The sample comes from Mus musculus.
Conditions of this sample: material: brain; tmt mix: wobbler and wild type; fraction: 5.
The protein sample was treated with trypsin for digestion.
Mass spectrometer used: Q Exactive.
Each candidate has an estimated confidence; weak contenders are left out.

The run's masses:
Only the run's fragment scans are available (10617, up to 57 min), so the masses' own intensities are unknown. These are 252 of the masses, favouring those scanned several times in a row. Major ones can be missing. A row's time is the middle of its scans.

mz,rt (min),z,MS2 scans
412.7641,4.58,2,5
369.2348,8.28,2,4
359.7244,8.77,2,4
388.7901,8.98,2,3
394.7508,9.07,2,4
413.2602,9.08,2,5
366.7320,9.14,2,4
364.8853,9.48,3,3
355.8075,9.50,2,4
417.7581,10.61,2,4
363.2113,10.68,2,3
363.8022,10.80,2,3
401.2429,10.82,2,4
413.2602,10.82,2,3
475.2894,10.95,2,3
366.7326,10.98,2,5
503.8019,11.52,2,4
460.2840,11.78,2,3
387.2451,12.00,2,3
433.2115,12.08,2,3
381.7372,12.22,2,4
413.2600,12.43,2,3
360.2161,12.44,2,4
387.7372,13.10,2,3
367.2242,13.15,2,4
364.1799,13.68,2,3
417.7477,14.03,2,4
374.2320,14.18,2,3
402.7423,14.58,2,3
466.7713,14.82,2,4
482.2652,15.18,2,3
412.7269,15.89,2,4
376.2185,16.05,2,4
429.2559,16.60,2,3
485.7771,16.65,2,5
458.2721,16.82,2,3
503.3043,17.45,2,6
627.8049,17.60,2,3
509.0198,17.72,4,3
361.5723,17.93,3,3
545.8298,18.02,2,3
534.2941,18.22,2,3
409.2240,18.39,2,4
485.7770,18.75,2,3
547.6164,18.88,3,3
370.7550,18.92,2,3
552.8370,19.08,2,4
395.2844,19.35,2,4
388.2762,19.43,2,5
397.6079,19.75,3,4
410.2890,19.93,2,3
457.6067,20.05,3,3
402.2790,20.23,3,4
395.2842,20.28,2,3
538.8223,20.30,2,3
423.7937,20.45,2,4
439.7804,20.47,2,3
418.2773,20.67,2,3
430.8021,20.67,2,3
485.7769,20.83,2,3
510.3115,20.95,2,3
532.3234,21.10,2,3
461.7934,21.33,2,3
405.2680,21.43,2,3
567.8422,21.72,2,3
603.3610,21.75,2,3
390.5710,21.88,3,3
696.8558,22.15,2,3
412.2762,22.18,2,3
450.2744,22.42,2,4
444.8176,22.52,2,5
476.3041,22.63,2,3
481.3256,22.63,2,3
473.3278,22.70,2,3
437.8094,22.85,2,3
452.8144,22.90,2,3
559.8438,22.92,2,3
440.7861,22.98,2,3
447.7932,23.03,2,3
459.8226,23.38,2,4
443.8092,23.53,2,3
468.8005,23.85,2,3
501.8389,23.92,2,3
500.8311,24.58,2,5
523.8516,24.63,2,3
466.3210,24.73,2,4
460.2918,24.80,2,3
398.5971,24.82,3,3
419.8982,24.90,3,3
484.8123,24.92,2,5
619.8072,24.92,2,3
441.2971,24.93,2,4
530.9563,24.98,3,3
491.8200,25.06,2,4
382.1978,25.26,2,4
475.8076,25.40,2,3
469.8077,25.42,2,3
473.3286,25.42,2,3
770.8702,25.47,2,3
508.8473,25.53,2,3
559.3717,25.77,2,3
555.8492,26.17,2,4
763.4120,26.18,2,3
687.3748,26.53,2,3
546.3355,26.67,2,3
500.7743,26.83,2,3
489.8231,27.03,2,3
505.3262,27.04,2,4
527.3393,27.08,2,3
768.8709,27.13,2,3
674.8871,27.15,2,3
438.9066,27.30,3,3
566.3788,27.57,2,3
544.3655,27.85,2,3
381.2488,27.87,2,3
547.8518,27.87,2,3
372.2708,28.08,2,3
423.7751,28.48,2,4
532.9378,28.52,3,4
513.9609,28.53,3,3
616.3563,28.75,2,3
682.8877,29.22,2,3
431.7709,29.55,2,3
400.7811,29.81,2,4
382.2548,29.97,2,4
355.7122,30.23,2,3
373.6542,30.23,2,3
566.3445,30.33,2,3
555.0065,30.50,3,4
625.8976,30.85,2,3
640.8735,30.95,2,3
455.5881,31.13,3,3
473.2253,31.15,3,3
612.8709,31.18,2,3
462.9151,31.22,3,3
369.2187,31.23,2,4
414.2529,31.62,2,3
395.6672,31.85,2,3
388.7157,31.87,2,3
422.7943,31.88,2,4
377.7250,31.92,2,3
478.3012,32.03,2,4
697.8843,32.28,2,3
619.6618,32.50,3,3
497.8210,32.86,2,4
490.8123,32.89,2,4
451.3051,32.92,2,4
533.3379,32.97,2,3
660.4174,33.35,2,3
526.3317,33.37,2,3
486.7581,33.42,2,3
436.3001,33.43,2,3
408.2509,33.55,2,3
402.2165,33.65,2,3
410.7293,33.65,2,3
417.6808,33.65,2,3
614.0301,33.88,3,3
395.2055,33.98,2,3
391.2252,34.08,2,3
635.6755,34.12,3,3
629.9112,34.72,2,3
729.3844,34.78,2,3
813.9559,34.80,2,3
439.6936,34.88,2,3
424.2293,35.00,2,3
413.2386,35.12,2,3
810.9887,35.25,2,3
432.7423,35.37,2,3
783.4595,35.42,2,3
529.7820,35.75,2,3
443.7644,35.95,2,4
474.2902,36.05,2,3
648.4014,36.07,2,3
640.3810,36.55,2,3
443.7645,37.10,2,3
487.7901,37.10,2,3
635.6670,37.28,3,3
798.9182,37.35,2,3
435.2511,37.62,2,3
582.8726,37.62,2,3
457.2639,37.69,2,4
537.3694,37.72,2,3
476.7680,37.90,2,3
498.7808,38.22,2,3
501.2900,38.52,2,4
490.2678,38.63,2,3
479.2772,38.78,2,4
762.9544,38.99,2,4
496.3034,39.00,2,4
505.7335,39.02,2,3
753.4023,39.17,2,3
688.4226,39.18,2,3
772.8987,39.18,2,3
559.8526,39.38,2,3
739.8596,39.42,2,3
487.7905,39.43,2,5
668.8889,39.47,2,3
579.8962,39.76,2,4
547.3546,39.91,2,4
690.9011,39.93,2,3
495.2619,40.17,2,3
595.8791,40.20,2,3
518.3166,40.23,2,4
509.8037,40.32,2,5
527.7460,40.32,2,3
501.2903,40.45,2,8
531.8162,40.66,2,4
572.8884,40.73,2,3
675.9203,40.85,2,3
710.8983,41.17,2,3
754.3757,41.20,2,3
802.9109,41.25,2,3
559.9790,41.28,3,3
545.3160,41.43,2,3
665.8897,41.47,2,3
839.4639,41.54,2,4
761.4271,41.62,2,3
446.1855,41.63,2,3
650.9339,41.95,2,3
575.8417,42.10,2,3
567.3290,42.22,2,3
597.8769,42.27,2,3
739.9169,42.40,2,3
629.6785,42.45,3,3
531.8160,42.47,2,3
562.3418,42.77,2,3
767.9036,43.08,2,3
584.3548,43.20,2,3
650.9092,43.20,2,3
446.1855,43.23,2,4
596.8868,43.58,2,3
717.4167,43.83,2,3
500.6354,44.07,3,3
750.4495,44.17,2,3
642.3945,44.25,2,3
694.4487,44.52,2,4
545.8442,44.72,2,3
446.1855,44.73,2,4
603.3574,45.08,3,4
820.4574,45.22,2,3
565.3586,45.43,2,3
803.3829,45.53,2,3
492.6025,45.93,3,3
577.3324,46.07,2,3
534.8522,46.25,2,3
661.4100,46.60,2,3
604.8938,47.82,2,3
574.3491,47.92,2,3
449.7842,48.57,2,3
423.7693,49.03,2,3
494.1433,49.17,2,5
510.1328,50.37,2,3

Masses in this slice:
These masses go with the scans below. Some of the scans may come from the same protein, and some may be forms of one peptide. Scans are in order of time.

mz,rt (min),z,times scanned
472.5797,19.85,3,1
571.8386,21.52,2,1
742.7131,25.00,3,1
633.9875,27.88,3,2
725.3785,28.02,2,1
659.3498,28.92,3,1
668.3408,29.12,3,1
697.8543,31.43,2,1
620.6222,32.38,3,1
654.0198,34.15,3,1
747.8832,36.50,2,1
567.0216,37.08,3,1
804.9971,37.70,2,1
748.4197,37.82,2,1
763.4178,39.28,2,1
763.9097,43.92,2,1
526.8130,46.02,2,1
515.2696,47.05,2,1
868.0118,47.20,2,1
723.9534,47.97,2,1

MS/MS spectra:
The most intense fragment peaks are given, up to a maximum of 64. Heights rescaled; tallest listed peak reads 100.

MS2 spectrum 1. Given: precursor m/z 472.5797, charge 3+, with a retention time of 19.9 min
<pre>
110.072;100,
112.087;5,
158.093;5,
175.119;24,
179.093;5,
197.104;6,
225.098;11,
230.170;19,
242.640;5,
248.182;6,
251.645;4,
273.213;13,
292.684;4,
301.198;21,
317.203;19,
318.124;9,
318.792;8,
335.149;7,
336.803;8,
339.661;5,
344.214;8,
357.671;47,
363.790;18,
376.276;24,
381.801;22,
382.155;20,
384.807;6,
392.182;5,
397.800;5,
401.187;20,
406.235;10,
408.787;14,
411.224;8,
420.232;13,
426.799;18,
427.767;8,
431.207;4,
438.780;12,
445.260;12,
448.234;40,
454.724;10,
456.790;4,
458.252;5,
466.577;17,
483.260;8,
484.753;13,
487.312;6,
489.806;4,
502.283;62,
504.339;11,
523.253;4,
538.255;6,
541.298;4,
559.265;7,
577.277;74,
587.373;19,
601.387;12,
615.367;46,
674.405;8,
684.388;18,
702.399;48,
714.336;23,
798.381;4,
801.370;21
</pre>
Identified fragments:
mz,ion
175.119,y1+
335.149,y2+
448.234,y3+
577.277,y4+
714.336,y5+
357.671,y5++
801.370,y6+
401.187,y6++
344.214,b1+
445.260,b2+
502.283,b3+
615.367,b4+
702.399,b5+
420.232,b6++
484.753,b7++
541.298,b8++
158.093,y1-NH3+
318.124,y2-NH3+
431.207,y3-NH3+
559.265,y4-H2O+
392.182,y6-H2O++
684.388,b5-H2O+
411.224,b6-H2O++
587.373,a4+
674.405,a5+
466.577,prec-H2O+++
197.104,SH-CO internal
225.098,SH internal
110.072,imm. H
112.087,imm. R-NH3
230.170,intact tag
Top hit: (tmt)-NTGLSHELC(cam)R, probability 99%

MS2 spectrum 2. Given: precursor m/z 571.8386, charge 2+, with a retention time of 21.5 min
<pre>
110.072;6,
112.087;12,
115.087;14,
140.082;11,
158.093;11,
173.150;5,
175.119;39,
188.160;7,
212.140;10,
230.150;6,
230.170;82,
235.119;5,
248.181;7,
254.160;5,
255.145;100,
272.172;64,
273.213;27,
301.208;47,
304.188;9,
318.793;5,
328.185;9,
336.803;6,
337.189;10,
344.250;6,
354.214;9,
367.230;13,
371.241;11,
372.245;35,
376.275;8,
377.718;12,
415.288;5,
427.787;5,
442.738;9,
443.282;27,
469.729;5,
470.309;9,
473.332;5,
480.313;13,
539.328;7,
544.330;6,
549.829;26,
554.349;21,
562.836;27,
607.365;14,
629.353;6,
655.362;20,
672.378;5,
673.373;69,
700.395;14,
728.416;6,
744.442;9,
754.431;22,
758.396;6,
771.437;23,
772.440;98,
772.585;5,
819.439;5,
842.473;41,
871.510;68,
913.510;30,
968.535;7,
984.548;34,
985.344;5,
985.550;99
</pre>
Identified fragments:
mz,ion
175.119,y1+
272.172,y2+
371.241,y3+
470.309,y4+
700.395,y6+
771.437,y7+
842.473,y8+
301.208,b1+
372.245,b2+
443.282,b3+
673.373,b5+
772.440,b6+
871.510,b7+
158.093,y1-NH3+
254.160,y2-H2O+
255.145,y2-NH3+
354.214,y3-NH3+
655.362,b5-H2O+
754.431,b6-H2O+
273.213,a1+
344.250,a2+
415.288,a3+
744.442,a6+
562.836,prec-H2O++
112.087,imm. R-NH3
230.170,intact tag
Top hit: (tmt)-AAAETVVPR, probability 98%

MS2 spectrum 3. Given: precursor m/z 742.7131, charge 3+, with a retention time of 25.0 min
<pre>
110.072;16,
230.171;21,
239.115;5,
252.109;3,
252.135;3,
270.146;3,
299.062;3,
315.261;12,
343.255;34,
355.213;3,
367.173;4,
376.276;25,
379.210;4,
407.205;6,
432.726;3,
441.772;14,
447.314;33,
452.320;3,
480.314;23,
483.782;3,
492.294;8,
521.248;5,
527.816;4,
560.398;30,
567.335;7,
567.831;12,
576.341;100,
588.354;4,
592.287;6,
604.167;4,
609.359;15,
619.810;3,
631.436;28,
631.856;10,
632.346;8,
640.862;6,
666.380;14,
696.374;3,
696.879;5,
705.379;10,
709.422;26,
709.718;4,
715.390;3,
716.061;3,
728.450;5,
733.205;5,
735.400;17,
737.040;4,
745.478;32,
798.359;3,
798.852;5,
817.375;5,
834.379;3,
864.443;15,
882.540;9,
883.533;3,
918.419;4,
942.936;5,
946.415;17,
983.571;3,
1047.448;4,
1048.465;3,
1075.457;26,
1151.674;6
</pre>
Identified fragments:
mz,ion
376.276,y1+
447.314,y2+
560.398,y3+
631.436,y4+
745.478,y5+
882.540,y6+
441.772,y6++
492.294,y7++
527.816,y8++
1151.674,y9+
576.341,y9++
640.862,y10++
705.379,y11++
343.255,b1+
480.314,b2+
609.359,b3+
666.380,b4+
817.375,b5+
946.415,b6+
1075.457,b7+
798.359,b12++
728.450,y5-NH3+
483.782,y7-NH3++
567.335,y9-H2O++
567.831,y9-NH3++
631.856,y10-H2O++
632.346,y10-NH3++
696.374,y11-H2O++
315.261,a1+
452.320,a2+
918.419,a6+
737.040,prec-NH3+++
239.115,TH internal
252.109,HN internal
252.135,PAT-H2O internal
270.146,PAT internal
407.205,PATH internal
521.248,PATHN internal
592.287,PATHNA internal
110.072,imm. H
230.171,intact tag
696.879,y11-H2O++ 13C
Top hit: (tmt)-IHEGC(triox)EEPATHNALAK(tmt), probability 90%

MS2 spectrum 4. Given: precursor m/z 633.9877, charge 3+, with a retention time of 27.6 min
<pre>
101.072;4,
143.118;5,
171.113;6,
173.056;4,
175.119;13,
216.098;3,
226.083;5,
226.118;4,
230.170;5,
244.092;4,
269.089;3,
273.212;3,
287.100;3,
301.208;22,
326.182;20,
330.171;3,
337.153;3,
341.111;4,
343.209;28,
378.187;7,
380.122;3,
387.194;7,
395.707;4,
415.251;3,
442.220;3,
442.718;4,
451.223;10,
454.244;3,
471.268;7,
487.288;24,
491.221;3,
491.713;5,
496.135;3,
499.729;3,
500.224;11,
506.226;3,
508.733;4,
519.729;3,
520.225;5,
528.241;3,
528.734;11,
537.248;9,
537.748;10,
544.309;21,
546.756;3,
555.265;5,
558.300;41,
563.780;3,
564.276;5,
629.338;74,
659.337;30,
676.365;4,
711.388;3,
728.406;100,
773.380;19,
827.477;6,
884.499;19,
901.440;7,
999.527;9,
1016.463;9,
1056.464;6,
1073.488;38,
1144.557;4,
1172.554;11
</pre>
Identified fragments:
mz,ion
175.119,y1+
343.209,y3+
471.268,y4+
558.300,y5+
629.338,y6+
728.406,y7+
827.477,y8+
884.499,y9+
999.527,y10+
301.208,b1+
487.288,b2+
544.309,b3+
659.337,b4+
773.380,b5+
901.440,b6+
1016.463,b7+
1073.488,b8+
1172.554,b9+
326.182,y3-NH3+
454.244,y4-NH3+
1056.464,b8-NH3+
273.212,a1+
1144.557,a9+
143.118,VA-CO internal
171.113,VA internal
173.056,GN(deam) internal
216.098,SQ internal
226.118,QP internal
244.092,QD internal
287.100,GN(deam)N internal
101.072,imm. Q
230.170,intact tag
Top hit: (tmt)-AWGN(deam)NQDGVVASQPAR, probability 99%

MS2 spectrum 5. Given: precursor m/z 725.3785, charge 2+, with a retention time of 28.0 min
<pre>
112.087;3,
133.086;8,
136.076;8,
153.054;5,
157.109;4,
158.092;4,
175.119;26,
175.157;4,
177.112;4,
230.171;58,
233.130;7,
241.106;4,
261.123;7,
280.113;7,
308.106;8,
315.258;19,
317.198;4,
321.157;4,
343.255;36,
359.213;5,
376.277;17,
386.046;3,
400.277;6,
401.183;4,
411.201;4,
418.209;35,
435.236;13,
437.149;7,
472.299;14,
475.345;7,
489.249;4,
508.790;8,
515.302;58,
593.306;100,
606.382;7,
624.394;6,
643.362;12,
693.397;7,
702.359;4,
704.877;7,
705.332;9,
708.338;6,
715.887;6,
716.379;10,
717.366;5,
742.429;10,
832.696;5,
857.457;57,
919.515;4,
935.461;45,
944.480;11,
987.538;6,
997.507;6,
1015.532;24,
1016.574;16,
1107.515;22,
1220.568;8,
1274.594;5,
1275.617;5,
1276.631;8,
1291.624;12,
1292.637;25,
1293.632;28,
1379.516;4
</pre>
Identified fragments:
mz,ion
175.119,y1+
435.236,y3+
593.306,y5+
708.338,y6+
935.461,y9+
1107.515,y11+
343.255,b1+
400.277,b2+
515.302,b3+
643.362,b5+
742.429,b6+
857.457,b7+
944.480,b8+
1015.532,b9+
157.109,y1-H2O+
158.092,y1-NH3+
321.157,y2-NH3+
418.209,y3-NH3+
489.249,y4-NH3+
997.507,b9-H2O+
315.258,a1+
987.538,a9+
716.379,prec-H2O++
233.130,PY-CO internal
261.123,PY internal
112.087,imm. R-NH3
136.076,imm. Y
230.171,intact tag
Top hit: (tmt)-LGDGAVDSAPYR, probability 99%

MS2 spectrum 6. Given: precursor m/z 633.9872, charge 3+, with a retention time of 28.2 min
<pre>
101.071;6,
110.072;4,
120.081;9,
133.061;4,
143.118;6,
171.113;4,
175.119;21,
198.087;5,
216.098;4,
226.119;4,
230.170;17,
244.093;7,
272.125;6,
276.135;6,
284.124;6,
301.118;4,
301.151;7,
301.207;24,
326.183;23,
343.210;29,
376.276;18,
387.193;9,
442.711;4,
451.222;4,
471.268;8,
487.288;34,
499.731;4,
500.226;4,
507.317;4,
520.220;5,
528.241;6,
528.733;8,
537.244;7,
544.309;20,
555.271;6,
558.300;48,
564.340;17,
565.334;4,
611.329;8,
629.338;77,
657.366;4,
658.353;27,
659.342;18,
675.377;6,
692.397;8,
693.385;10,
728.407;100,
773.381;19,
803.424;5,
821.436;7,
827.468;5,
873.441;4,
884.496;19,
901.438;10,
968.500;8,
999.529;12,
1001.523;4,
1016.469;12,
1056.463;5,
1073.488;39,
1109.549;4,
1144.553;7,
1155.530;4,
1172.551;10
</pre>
Same precursor as scan 4. A modification may sit on another residue here, which would move the fragments between the two sites. The peaks in common include scan 4's y3+, y4+, y5+, y6+, y7+, y8+, y9+ and y10+.
Identified fragments:
mz,ion
175.119,y1+
343.210,y3+
471.268,y4+
558.300,y5+
629.338,y6+
728.407,y7+
827.468,y8+
884.496,y9+
999.529,y10+
301.207,b1+
487.288,b2+
544.309,b3+
658.353,b4+
773.381,b5+
901.438,b6+
1016.469,b7+
1073.488,b8+
1172.551,b9+
326.183,y3-NH3+
611.329,y6-H2O+
1056.463,b8-NH3+
1155.530,b9-NH3+
873.441,a6+
1144.553,a9+
143.118,VA-CO internal
171.113,VA internal
198.087,SQ-H2O internal
216.098,SQ internal
226.119,QP internal
244.093,N(deam)Q internal
272.125,DGV internal
301.118,QDG internal
101.071,imm. Q
230.170,intact tag
Top hit: (tmt)-AWGNN(deam)QDGVVASQPAR, probability 70%; (tmt)-AWGN(deam)NQDGVVASQPAR, probability 30%
Localization is not certain.

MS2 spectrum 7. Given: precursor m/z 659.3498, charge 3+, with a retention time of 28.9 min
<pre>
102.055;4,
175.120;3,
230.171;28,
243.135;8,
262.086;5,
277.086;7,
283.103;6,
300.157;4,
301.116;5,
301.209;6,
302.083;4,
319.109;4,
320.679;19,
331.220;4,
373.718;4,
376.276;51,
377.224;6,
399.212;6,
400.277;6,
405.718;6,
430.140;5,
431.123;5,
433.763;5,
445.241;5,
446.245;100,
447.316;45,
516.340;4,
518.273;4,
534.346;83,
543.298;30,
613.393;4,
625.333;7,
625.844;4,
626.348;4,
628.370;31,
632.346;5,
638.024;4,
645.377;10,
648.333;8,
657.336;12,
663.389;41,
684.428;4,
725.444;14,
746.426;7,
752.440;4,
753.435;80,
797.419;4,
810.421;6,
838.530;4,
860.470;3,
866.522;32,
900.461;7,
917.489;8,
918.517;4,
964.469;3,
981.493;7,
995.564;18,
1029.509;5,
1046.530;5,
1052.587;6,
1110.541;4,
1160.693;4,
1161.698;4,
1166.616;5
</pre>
Identified fragments:
mz,ion
376.276,y1+
447.316,y2+
534.346,y3+
663.389,y4+
810.421,y5+
405.718,y5++
981.493,y7+
1110.541,y8+
331.220,b1+
446.245,b2+
543.298,b3+
753.435,b5+
866.522,b6+
995.564,b7+
1052.587,b8+
1166.616,b9+
516.340,y3-H2O+
645.377,y4-H2O+
746.426,y5-CH4SO+
373.718,y5-CH4SO++
860.470,y6-CH4SO+
917.489,y7-CH4SO+
964.469,y7-NH3+
1046.530,y8-CH4SO+
725.444,a5+
838.530,a6+
638.024,prec-CH4SO+++
243.135,IE internal
262.086,NM(ox) internal
277.086,M(ox)E internal
283.103,EGN-H2O internal
300.157,IEG internal
301.116,EGN internal
319.109,GNM(ox) internal
102.055,imm. E
230.171,intact tag
Top hit: (tmt)-TDPPIIEGNM(ox)ESAK(tmt), probability 99%

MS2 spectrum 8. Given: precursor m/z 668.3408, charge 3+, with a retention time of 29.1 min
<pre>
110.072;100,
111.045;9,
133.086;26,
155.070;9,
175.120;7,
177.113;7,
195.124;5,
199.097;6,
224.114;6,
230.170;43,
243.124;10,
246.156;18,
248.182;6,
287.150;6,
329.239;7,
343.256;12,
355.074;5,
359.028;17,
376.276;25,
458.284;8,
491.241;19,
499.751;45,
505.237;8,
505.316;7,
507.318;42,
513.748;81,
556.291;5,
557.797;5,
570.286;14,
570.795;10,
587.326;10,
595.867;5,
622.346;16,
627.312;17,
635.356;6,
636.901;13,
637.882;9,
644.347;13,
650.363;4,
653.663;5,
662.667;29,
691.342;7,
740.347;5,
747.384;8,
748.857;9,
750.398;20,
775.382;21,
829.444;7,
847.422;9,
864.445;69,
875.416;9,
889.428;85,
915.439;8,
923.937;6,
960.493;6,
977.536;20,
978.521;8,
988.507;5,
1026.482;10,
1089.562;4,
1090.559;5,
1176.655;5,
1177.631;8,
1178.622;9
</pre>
Identified fragments:
mz,ion
376.276,y1+
507.318,y2+
622.346,y3+
750.398,y4+
864.445,y5+
977.536,y6+
557.797,y7++
329.239,b1+
458.284,b2+
587.326,b3+
644.347,b4+
775.382,b5+
889.428,b6+
1026.482,b7+
513.748,b7++
570.286,b8++
627.312,b9++
691.342,b10++
748.857,b11++
847.422,y5-NH3+
960.493,y6-NH3+
505.237,b7-NH3++
740.347,b11-NH3++
662.667,prec-NH3+++
110.072,imm. H
230.170,intact tag
Top hit: (tmt)-VEEGMNHINQDMK(tmt), probability 99%

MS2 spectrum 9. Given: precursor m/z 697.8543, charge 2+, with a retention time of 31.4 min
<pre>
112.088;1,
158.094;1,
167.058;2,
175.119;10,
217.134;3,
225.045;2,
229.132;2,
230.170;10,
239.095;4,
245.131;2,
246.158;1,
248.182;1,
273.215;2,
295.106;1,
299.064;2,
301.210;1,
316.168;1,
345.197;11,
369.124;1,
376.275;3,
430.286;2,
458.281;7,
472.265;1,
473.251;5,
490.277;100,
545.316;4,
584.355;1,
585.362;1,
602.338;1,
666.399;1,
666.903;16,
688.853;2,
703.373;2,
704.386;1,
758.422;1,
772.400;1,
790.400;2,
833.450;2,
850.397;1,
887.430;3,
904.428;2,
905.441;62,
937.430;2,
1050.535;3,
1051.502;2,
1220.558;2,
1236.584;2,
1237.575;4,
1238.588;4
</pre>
Identified fragments:
mz,ion
175.119,y1+
246.158,y2+
490.277,y4+
850.397,y8+
937.430,y9+
1050.535,y10+
345.197,b1+
458.281,b2+
545.316,b3+
602.338,b4+
703.373,b5+
790.400,b6+
905.441,b7+
158.094,y1-NH3+
229.132,y2-NH3+
472.265,y4-H2O+
473.251,y4-NH3+
772.400,b6-H2O+
887.430,b7-H2O+
430.286,a2+
688.853,prec-H2O++
217.134,PF-CO internal
245.131,PF internal
316.168,PFA internal
112.088,imm. R-NH3
230.170,intact tag
Top hit: (tmt)-DISGTSDPFAR, probability 99%

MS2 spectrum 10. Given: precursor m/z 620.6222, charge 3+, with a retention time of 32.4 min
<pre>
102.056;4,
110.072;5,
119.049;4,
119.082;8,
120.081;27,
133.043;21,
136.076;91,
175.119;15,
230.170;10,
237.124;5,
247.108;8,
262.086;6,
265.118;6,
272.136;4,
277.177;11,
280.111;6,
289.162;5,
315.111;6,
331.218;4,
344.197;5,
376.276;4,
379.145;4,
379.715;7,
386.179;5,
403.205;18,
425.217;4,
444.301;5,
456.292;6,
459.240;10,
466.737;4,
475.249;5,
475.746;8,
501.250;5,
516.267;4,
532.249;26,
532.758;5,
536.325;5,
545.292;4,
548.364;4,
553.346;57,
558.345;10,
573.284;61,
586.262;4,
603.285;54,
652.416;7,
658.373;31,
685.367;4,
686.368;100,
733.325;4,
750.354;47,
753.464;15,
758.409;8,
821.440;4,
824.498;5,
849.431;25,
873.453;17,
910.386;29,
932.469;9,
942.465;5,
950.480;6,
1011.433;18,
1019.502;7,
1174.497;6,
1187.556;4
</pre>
Identified fragments:
mz,ion
175.119,y1+
289.162,y2+
403.205,y3+
532.249,y4+
603.285,y5+
750.354,y6+
910.386,y7+
1011.433,y8+
1174.497,y9+
459.240,b2+
516.267,b3+
573.284,b4+
686.368,b5+
849.431,b6+
950.480,b7+
272.136,y2-NH3+
386.179,y3-NH3+
586.262,y5-NH3+
733.325,y6-NH3+
932.469,b7-H2O+
545.292,a4+
658.373,a5+
821.440,a6+
237.124,YT-CO internal
247.108,YT-H2O internal
262.086,TC(cam) internal
265.118,YT internal
379.145,C(cam)FA internal
102.056,imm. E
120.081,imm. F
133.043,imm. C(cam)
136.076,imm. Y
230.170,intact tag
Top hit: (tmt)-NDGGIYTC(cam)FAENNR, probability 99%
Likely interfering peptide: (tmt)-TLNEADC(cam)ATVPPAIR, charge 3, m/z 619.66; its peaks: b2+ 444.301, y4+ 456.292, y5+ 553.346, b3+ 558.345, y6+ 652.416, y7+ 753.464, y8+ 824.498, b6+ 873.453

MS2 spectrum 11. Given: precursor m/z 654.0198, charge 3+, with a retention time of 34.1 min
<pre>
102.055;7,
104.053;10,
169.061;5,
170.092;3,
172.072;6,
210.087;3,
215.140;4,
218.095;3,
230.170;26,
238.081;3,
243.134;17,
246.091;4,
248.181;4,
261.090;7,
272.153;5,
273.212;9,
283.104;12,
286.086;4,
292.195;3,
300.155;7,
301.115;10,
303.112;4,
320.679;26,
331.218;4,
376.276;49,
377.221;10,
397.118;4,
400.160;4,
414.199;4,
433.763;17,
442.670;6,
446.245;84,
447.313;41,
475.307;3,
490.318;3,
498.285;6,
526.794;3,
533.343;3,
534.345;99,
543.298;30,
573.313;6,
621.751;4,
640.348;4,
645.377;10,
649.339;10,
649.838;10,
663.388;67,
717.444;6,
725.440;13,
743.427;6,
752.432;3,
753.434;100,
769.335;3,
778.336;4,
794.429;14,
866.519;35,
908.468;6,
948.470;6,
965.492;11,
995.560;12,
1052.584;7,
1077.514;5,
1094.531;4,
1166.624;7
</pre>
Against scan 7, this peptide measures about 15.99 Da lighter. The peaks in common include scan 7's b6+, b7+, b8+, b9+, y1+, y2+, y3+ and y4+. Moved by the same mass: scan 7's y5+ to 794.429, y7+ to 965.492, y8+ to 1094.531.
Identified fragments:
mz,ion
376.276,y1+
447.313,y2+
534.345,y3+
663.388,y4+
794.429,y5+
908.468,y6+
965.492,y7+
1094.531,y8+
331.218,b1+
446.245,b2+
543.298,b3+
640.348,b4+
753.434,b5+
866.519,b6+
995.560,b7+
1052.584,b8+
1166.624,b9+
645.377,y4-H2O+
948.470,y7-NH3+
1077.514,y8-NH3+
725.440,a5+
172.072,GN internal
215.140,IE-CO internal
218.095,NM-CO internal
243.134,IE internal
246.091,NM internal
261.090,ME internal
283.104,EGN-H2O internal
300.155,IEG internal
301.115,EGN internal
303.112,GNM internal
414.199,IEGN internal
102.055,imm. E
104.053,imm. M
230.170,intact tag
Top hit: (tmt)-TDPPIIEGNMESAK(tmt), probability 99%

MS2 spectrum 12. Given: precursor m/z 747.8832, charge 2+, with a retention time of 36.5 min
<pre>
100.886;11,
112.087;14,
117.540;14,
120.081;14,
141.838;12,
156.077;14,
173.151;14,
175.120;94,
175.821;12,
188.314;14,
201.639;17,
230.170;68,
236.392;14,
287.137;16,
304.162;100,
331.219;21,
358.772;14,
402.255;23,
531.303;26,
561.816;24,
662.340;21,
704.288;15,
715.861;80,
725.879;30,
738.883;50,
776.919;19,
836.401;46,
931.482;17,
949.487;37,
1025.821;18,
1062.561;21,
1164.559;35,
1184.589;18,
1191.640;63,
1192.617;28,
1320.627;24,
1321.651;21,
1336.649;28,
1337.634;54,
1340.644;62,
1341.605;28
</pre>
Identified fragments:
mz,ion
175.120,y1+
304.162,y2+
1164.559,y10+
331.219,b1+
402.255,b2+
531.303,b3+
662.340,b4+
836.401,b6+
949.487,b7+
1062.561,b8+
287.137,y2-NH3+
931.482,b7-H2O+
738.883,prec-H2O++
112.087,imm. R-NH3
230.170,intact tag
Top hit: (tmt)-TAEMSSILEER, probability 99%

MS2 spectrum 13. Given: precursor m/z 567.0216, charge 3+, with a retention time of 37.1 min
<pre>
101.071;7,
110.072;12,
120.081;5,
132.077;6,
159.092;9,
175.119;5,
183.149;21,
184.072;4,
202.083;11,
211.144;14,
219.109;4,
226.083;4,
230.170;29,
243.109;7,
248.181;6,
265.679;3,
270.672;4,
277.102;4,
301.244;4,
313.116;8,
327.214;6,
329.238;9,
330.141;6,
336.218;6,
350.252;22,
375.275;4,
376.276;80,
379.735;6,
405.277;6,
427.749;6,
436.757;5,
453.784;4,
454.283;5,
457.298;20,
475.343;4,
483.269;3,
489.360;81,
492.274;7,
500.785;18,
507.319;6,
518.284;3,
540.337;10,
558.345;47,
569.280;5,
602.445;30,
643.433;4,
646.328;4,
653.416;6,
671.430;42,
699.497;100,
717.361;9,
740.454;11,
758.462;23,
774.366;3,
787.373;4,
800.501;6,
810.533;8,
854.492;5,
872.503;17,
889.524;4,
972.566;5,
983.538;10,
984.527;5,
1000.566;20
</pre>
Identified fragments:
mz,ion
376.276,y1+
489.360,y2+
602.445,y3+
699.497,y4+
350.252,y4++
329.238,b1+
457.298,b2+
558.345,b3+
671.430,b4+
758.462,b5+
872.503,b6+
1000.566,b7+
810.533,y5-NH3+
540.337,b3-H2O+
653.416,b4-H2O+
740.454,b5-H2O+
854.492,b6-H2O+
983.538,b7-NH3+
301.244,a1+
643.433,a4+
972.566,a7+
183.149,PL-CO internal
184.072,SN-H2O internal
202.083,SN internal
211.144,PL internal
243.109,NQ internal
330.141,SNQ internal
101.071,imm. Q
230.170,intact tag
Top hit: (tmt)-VQTLSNQPLLK(tmt), probability 99%

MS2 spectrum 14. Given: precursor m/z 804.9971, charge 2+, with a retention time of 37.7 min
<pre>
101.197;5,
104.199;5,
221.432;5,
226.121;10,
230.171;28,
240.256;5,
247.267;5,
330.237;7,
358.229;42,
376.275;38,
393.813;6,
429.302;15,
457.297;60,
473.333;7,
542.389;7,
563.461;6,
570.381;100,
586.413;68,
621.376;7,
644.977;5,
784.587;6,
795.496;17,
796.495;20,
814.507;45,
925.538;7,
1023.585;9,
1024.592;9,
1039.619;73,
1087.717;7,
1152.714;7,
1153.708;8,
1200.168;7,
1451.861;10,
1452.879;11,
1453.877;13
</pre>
Identified fragments:
mz,ion
376.275,y1+
586.413,y3+
814.507,y5+
1039.619,y7+
358.229,b1+
457.297,b2+
570.381,b3+
795.496,b5+
1023.585,b7+
925.538,y6-NH3+
330.237,a1+
429.302,a2+
542.389,a3+
226.121,PQ internal
230.171,intact tag
1024.592,b7+ 13C
Top hit: (tmt)-QVLPQPMPIK(tmt), probability 99%

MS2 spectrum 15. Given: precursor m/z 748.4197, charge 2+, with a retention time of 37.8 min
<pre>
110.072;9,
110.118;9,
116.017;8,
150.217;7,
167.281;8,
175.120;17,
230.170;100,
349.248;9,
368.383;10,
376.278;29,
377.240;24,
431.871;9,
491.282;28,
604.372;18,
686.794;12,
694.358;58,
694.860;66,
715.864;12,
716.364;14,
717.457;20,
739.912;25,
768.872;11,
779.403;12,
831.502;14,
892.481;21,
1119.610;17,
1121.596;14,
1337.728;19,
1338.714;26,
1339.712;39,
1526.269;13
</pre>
Identified fragments:
mz,ion
376.278,y1+
779.403,y4+
892.481,y5+
1119.610,y7+
377.240,b1+
491.282,b2+
604.372,b3+
717.457,b4+
831.502,b5+
349.248,a1+
739.912,prec-NH3++
230.170,intact tag
Top hit: (tmt)-FNIINC(cam)EK(tmt), probability 99%

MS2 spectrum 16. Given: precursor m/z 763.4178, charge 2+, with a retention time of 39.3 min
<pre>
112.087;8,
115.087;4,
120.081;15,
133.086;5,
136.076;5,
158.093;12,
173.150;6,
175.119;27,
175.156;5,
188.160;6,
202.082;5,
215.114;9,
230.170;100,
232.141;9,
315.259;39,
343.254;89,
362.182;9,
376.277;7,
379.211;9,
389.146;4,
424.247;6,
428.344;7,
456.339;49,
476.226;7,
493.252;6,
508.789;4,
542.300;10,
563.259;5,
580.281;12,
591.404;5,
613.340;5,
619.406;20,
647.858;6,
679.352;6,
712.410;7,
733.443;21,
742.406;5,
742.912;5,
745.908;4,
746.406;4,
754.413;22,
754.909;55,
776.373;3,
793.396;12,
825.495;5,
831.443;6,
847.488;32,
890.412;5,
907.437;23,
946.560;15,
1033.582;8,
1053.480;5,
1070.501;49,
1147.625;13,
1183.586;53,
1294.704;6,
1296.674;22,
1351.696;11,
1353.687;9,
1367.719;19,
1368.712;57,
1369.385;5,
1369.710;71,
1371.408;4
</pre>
Identified fragments:
mz,ion
175.119,y1+
232.141,y2+
379.211,y3+
493.252,y4+
580.281,y5+
679.352,y6+
793.396,y7+
907.437,y8+
1070.501,y9+
1183.586,y10+
343.254,b1+
456.339,b2+
619.406,b3+
733.443,b4+
847.488,b5+
946.560,b6+
1033.582,b7+
1147.625,b8+
1294.704,b9+
158.093,y1-NH3+
215.114,y2-NH3+
362.182,y3-NH3+
476.226,y4-NH3+
563.259,y5-NH3+
776.373,y7-NH3+
890.412,y8-NH3+
1053.480,y9-NH3+
315.259,a1+
428.344,a2+
591.404,a3+
754.413,prec-H2O++
754.909,prec-NH3++
202.082,SN internal
112.087,imm. R-NH3
120.081,imm. F
136.076,imm. Y
230.170,intact tag
Top hit: (tmt)-LLYNNVSNFGR, probability 99%

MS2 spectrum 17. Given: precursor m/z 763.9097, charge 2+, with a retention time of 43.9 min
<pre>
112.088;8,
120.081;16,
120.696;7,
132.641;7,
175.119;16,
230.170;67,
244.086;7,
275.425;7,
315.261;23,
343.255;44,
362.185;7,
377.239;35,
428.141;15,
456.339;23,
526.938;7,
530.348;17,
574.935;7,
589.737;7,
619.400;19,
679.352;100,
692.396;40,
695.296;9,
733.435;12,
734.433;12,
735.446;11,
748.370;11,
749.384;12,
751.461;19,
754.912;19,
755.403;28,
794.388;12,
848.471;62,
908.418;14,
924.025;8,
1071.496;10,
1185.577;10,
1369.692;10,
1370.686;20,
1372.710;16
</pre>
Relative to scan 16, this peptide measures about 0.98 Da heavier. The peaks in common include scan 16's b1+, b2+, b3+, b4+, y1+ and y6+. Shifted by that mass: scan 16's b5+ to 848.471, y7+ to 794.388, y8+ to 908.418, y9+ to 1071.496.
Identified fragments:
mz,ion
175.119,y1+
679.352,y6+
794.388,y7+
908.418,y8+
1071.496,y9+
343.255,b1+
456.339,b2+
619.400,b3+
733.435,b4+
848.471,b5+
362.185,y3-NH3+
315.261,a1+
754.912,prec-H2O++
755.403,prec-NH3++
112.088,imm. R-NH3
120.081,imm. F
230.170,intact tag
Top hit: (tmt)-LLYNN(deam)VSNFGR, probability 98%

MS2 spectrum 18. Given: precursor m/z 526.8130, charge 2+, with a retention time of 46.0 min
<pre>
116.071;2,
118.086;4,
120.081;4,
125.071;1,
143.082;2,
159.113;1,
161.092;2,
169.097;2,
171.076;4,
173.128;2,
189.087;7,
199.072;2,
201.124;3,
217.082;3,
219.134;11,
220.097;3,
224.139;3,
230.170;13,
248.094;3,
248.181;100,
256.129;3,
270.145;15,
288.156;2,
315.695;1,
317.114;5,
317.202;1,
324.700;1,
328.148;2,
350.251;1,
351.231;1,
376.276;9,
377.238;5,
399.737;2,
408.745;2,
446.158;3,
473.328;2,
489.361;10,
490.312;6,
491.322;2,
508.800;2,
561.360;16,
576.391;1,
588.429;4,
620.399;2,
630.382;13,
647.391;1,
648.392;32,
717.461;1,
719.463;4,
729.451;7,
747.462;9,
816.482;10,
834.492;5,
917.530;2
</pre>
Identified fragments:
mz,ion
118.086,y1+
219.134,y2+
377.238,b1+
561.360,b3+
648.392,b4+
747.462,b5+
834.492,b6+
201.124,y2-H2O+
288.156,y3-H2O+
630.382,b4-H2O+
729.451,b5-H2O+
816.482,b6-H2O+
917.530,b7-H2O+
620.399,a4+
719.463,a5+
120.081,imm. F
230.170,intact tag
Top hit: (tmt)-FLASVSTV, probability 50%; (tmt)-FIASVSTV, probability 50%
The sequence fits with Ile and with Leu.

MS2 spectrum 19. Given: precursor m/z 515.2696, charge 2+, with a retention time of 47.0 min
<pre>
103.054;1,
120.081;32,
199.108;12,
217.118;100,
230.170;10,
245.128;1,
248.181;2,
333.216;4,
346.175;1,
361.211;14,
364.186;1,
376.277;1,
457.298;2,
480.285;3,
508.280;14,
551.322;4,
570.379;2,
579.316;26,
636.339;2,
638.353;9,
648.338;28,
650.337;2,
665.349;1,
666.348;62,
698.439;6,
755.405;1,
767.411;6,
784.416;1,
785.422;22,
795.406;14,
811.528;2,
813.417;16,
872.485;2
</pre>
Identified fragments:
mz,ion
217.118,y2+
364.186,y3+
361.211,b1+
508.280,b2+
579.316,b3+
666.348,b4+
813.417,b5+
199.108,y2-H2O+
346.175,y3-H2O+
648.338,b4-H2O+
795.406,b5-H2O+
333.216,a1+
480.285,a2+
551.322,a3+
638.353,a4+
785.422,a5+
245.128,FP internal
120.081,imm. F
230.170,intact tag
Top hit: (tmt)-MFASFPT, probability 98%

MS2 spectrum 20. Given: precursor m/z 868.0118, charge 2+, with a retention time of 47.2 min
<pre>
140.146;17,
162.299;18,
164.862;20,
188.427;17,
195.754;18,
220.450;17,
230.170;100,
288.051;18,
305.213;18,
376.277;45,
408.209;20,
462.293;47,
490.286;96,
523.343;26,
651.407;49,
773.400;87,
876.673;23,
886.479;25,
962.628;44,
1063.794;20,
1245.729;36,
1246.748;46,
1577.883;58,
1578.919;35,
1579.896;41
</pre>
Identified fragments:
mz,ion
376.277,y1+
523.343,y2+
651.407,y3+
962.628,y6+
1245.729,y9+
490.286,b2+
773.400,b5+
886.479,b6+
462.293,a2+
230.170,intact tag
Top hit: (tmt)-PYPADIVVQFK(tmt), probability 99%

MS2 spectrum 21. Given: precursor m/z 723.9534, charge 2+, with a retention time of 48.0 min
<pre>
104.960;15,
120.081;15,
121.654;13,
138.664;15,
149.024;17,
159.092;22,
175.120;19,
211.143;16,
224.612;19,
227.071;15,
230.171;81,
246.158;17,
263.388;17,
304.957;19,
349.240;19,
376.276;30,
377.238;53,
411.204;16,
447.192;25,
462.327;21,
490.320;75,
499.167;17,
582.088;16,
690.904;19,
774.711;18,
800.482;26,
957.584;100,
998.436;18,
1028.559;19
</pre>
Identified fragments: none
Top hit: unassigned

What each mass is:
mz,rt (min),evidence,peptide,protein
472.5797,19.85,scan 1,(tmt)-NTGLSHELC(cam)R,Nckipsd
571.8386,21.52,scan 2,(tmt)-AAAETVVPR,Nckipsd
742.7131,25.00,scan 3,(tmt)-IHEGC(triox)EEPATHNALAK(tmt),Cltc
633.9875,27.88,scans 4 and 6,(tmt)-AWGN(deam)NQDGVVASQPAR,Snap25 (or a close relative)
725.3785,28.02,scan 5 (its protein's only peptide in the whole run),(tmt)-LGDGAVDSAPYR,Slc25a27 (rests on one peptide)
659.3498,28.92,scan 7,(tmt)-TDPPIIEGNM(ox)ESAK(tmt),Cntn1
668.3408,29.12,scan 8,(tmt)-VEEGMNHINQDMK(tmt),Snap25
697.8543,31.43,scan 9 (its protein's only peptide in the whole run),(tmt)-DISGTSDPFAR,Rasal1 (rests on one peptide)
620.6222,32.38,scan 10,(tmt)-NDGGIYTC(cam)FAENNR,Cntn1
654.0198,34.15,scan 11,(tmt)-TDPPIIEGNMESAK(tmt),Cntn1
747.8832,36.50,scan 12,(tmt)-TAEMSSILEER,Atp5f1a
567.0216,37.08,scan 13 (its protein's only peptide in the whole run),(tmt)-VQTLSNQPLLK(tmt),Ccar2 (rests on one peptide)
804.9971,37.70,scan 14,(tmt)-QVLPQPMPIK(tmt),Rph3a
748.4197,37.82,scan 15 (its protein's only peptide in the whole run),(tmt)-FNIINC(cam)EK(tmt),Agtpbp1 (or a close relative) (rests on one peptide)
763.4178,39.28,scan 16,(tmt)-LLYNNVSNFGR,Cltc
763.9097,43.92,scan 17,(tmt)-LLYNN(deam)VSNFGR,Cltc
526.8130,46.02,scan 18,(tmt)-FLASVSTV (I or L uncertain),Hba (or a close relative)
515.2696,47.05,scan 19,(tmt)-MFASFPT,Hba (or a close relative)
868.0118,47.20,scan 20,(tmt)-PYPADIVVQFK(tmt),Cntn1
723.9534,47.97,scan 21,no label,-

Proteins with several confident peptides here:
- Scans 1 and 2: 2 peptides of NCK-interacting protein with SH3 domain (Nckipsd, Q9ESJ4). These scans cover residues 294-302 and 315-324 of its 714 residues.
- Scans 3, 16 and 17: 2 peptides of Clathrin heavy chain 1 (Cltc, Q68FD5). These scans cover residues 866-881 and 1216-1226 of its 1675 residues.
- Scans 4, 6 and 8: 2 peptides of Isoform 2 of Synaptosomal-associated protein 25 (Snap25, P60879-2). These scans cover residues 60-72 and 104-119 of its 206 residues. 1 of the peptides could also come from a close relative.
- Scans 7, 10, 11 and 20: 3 peptides of Contactin-1 (Cntn1, P12960). These scans cover residues 239-249, 477-490 and 656-669 of its 1020 residues.
- Scans 18 and 19: 2 peptides of Hemoglobin subunit alpha (Hba, P01942). These scans cover residues 33-39 and 129-136 of its 142 residues.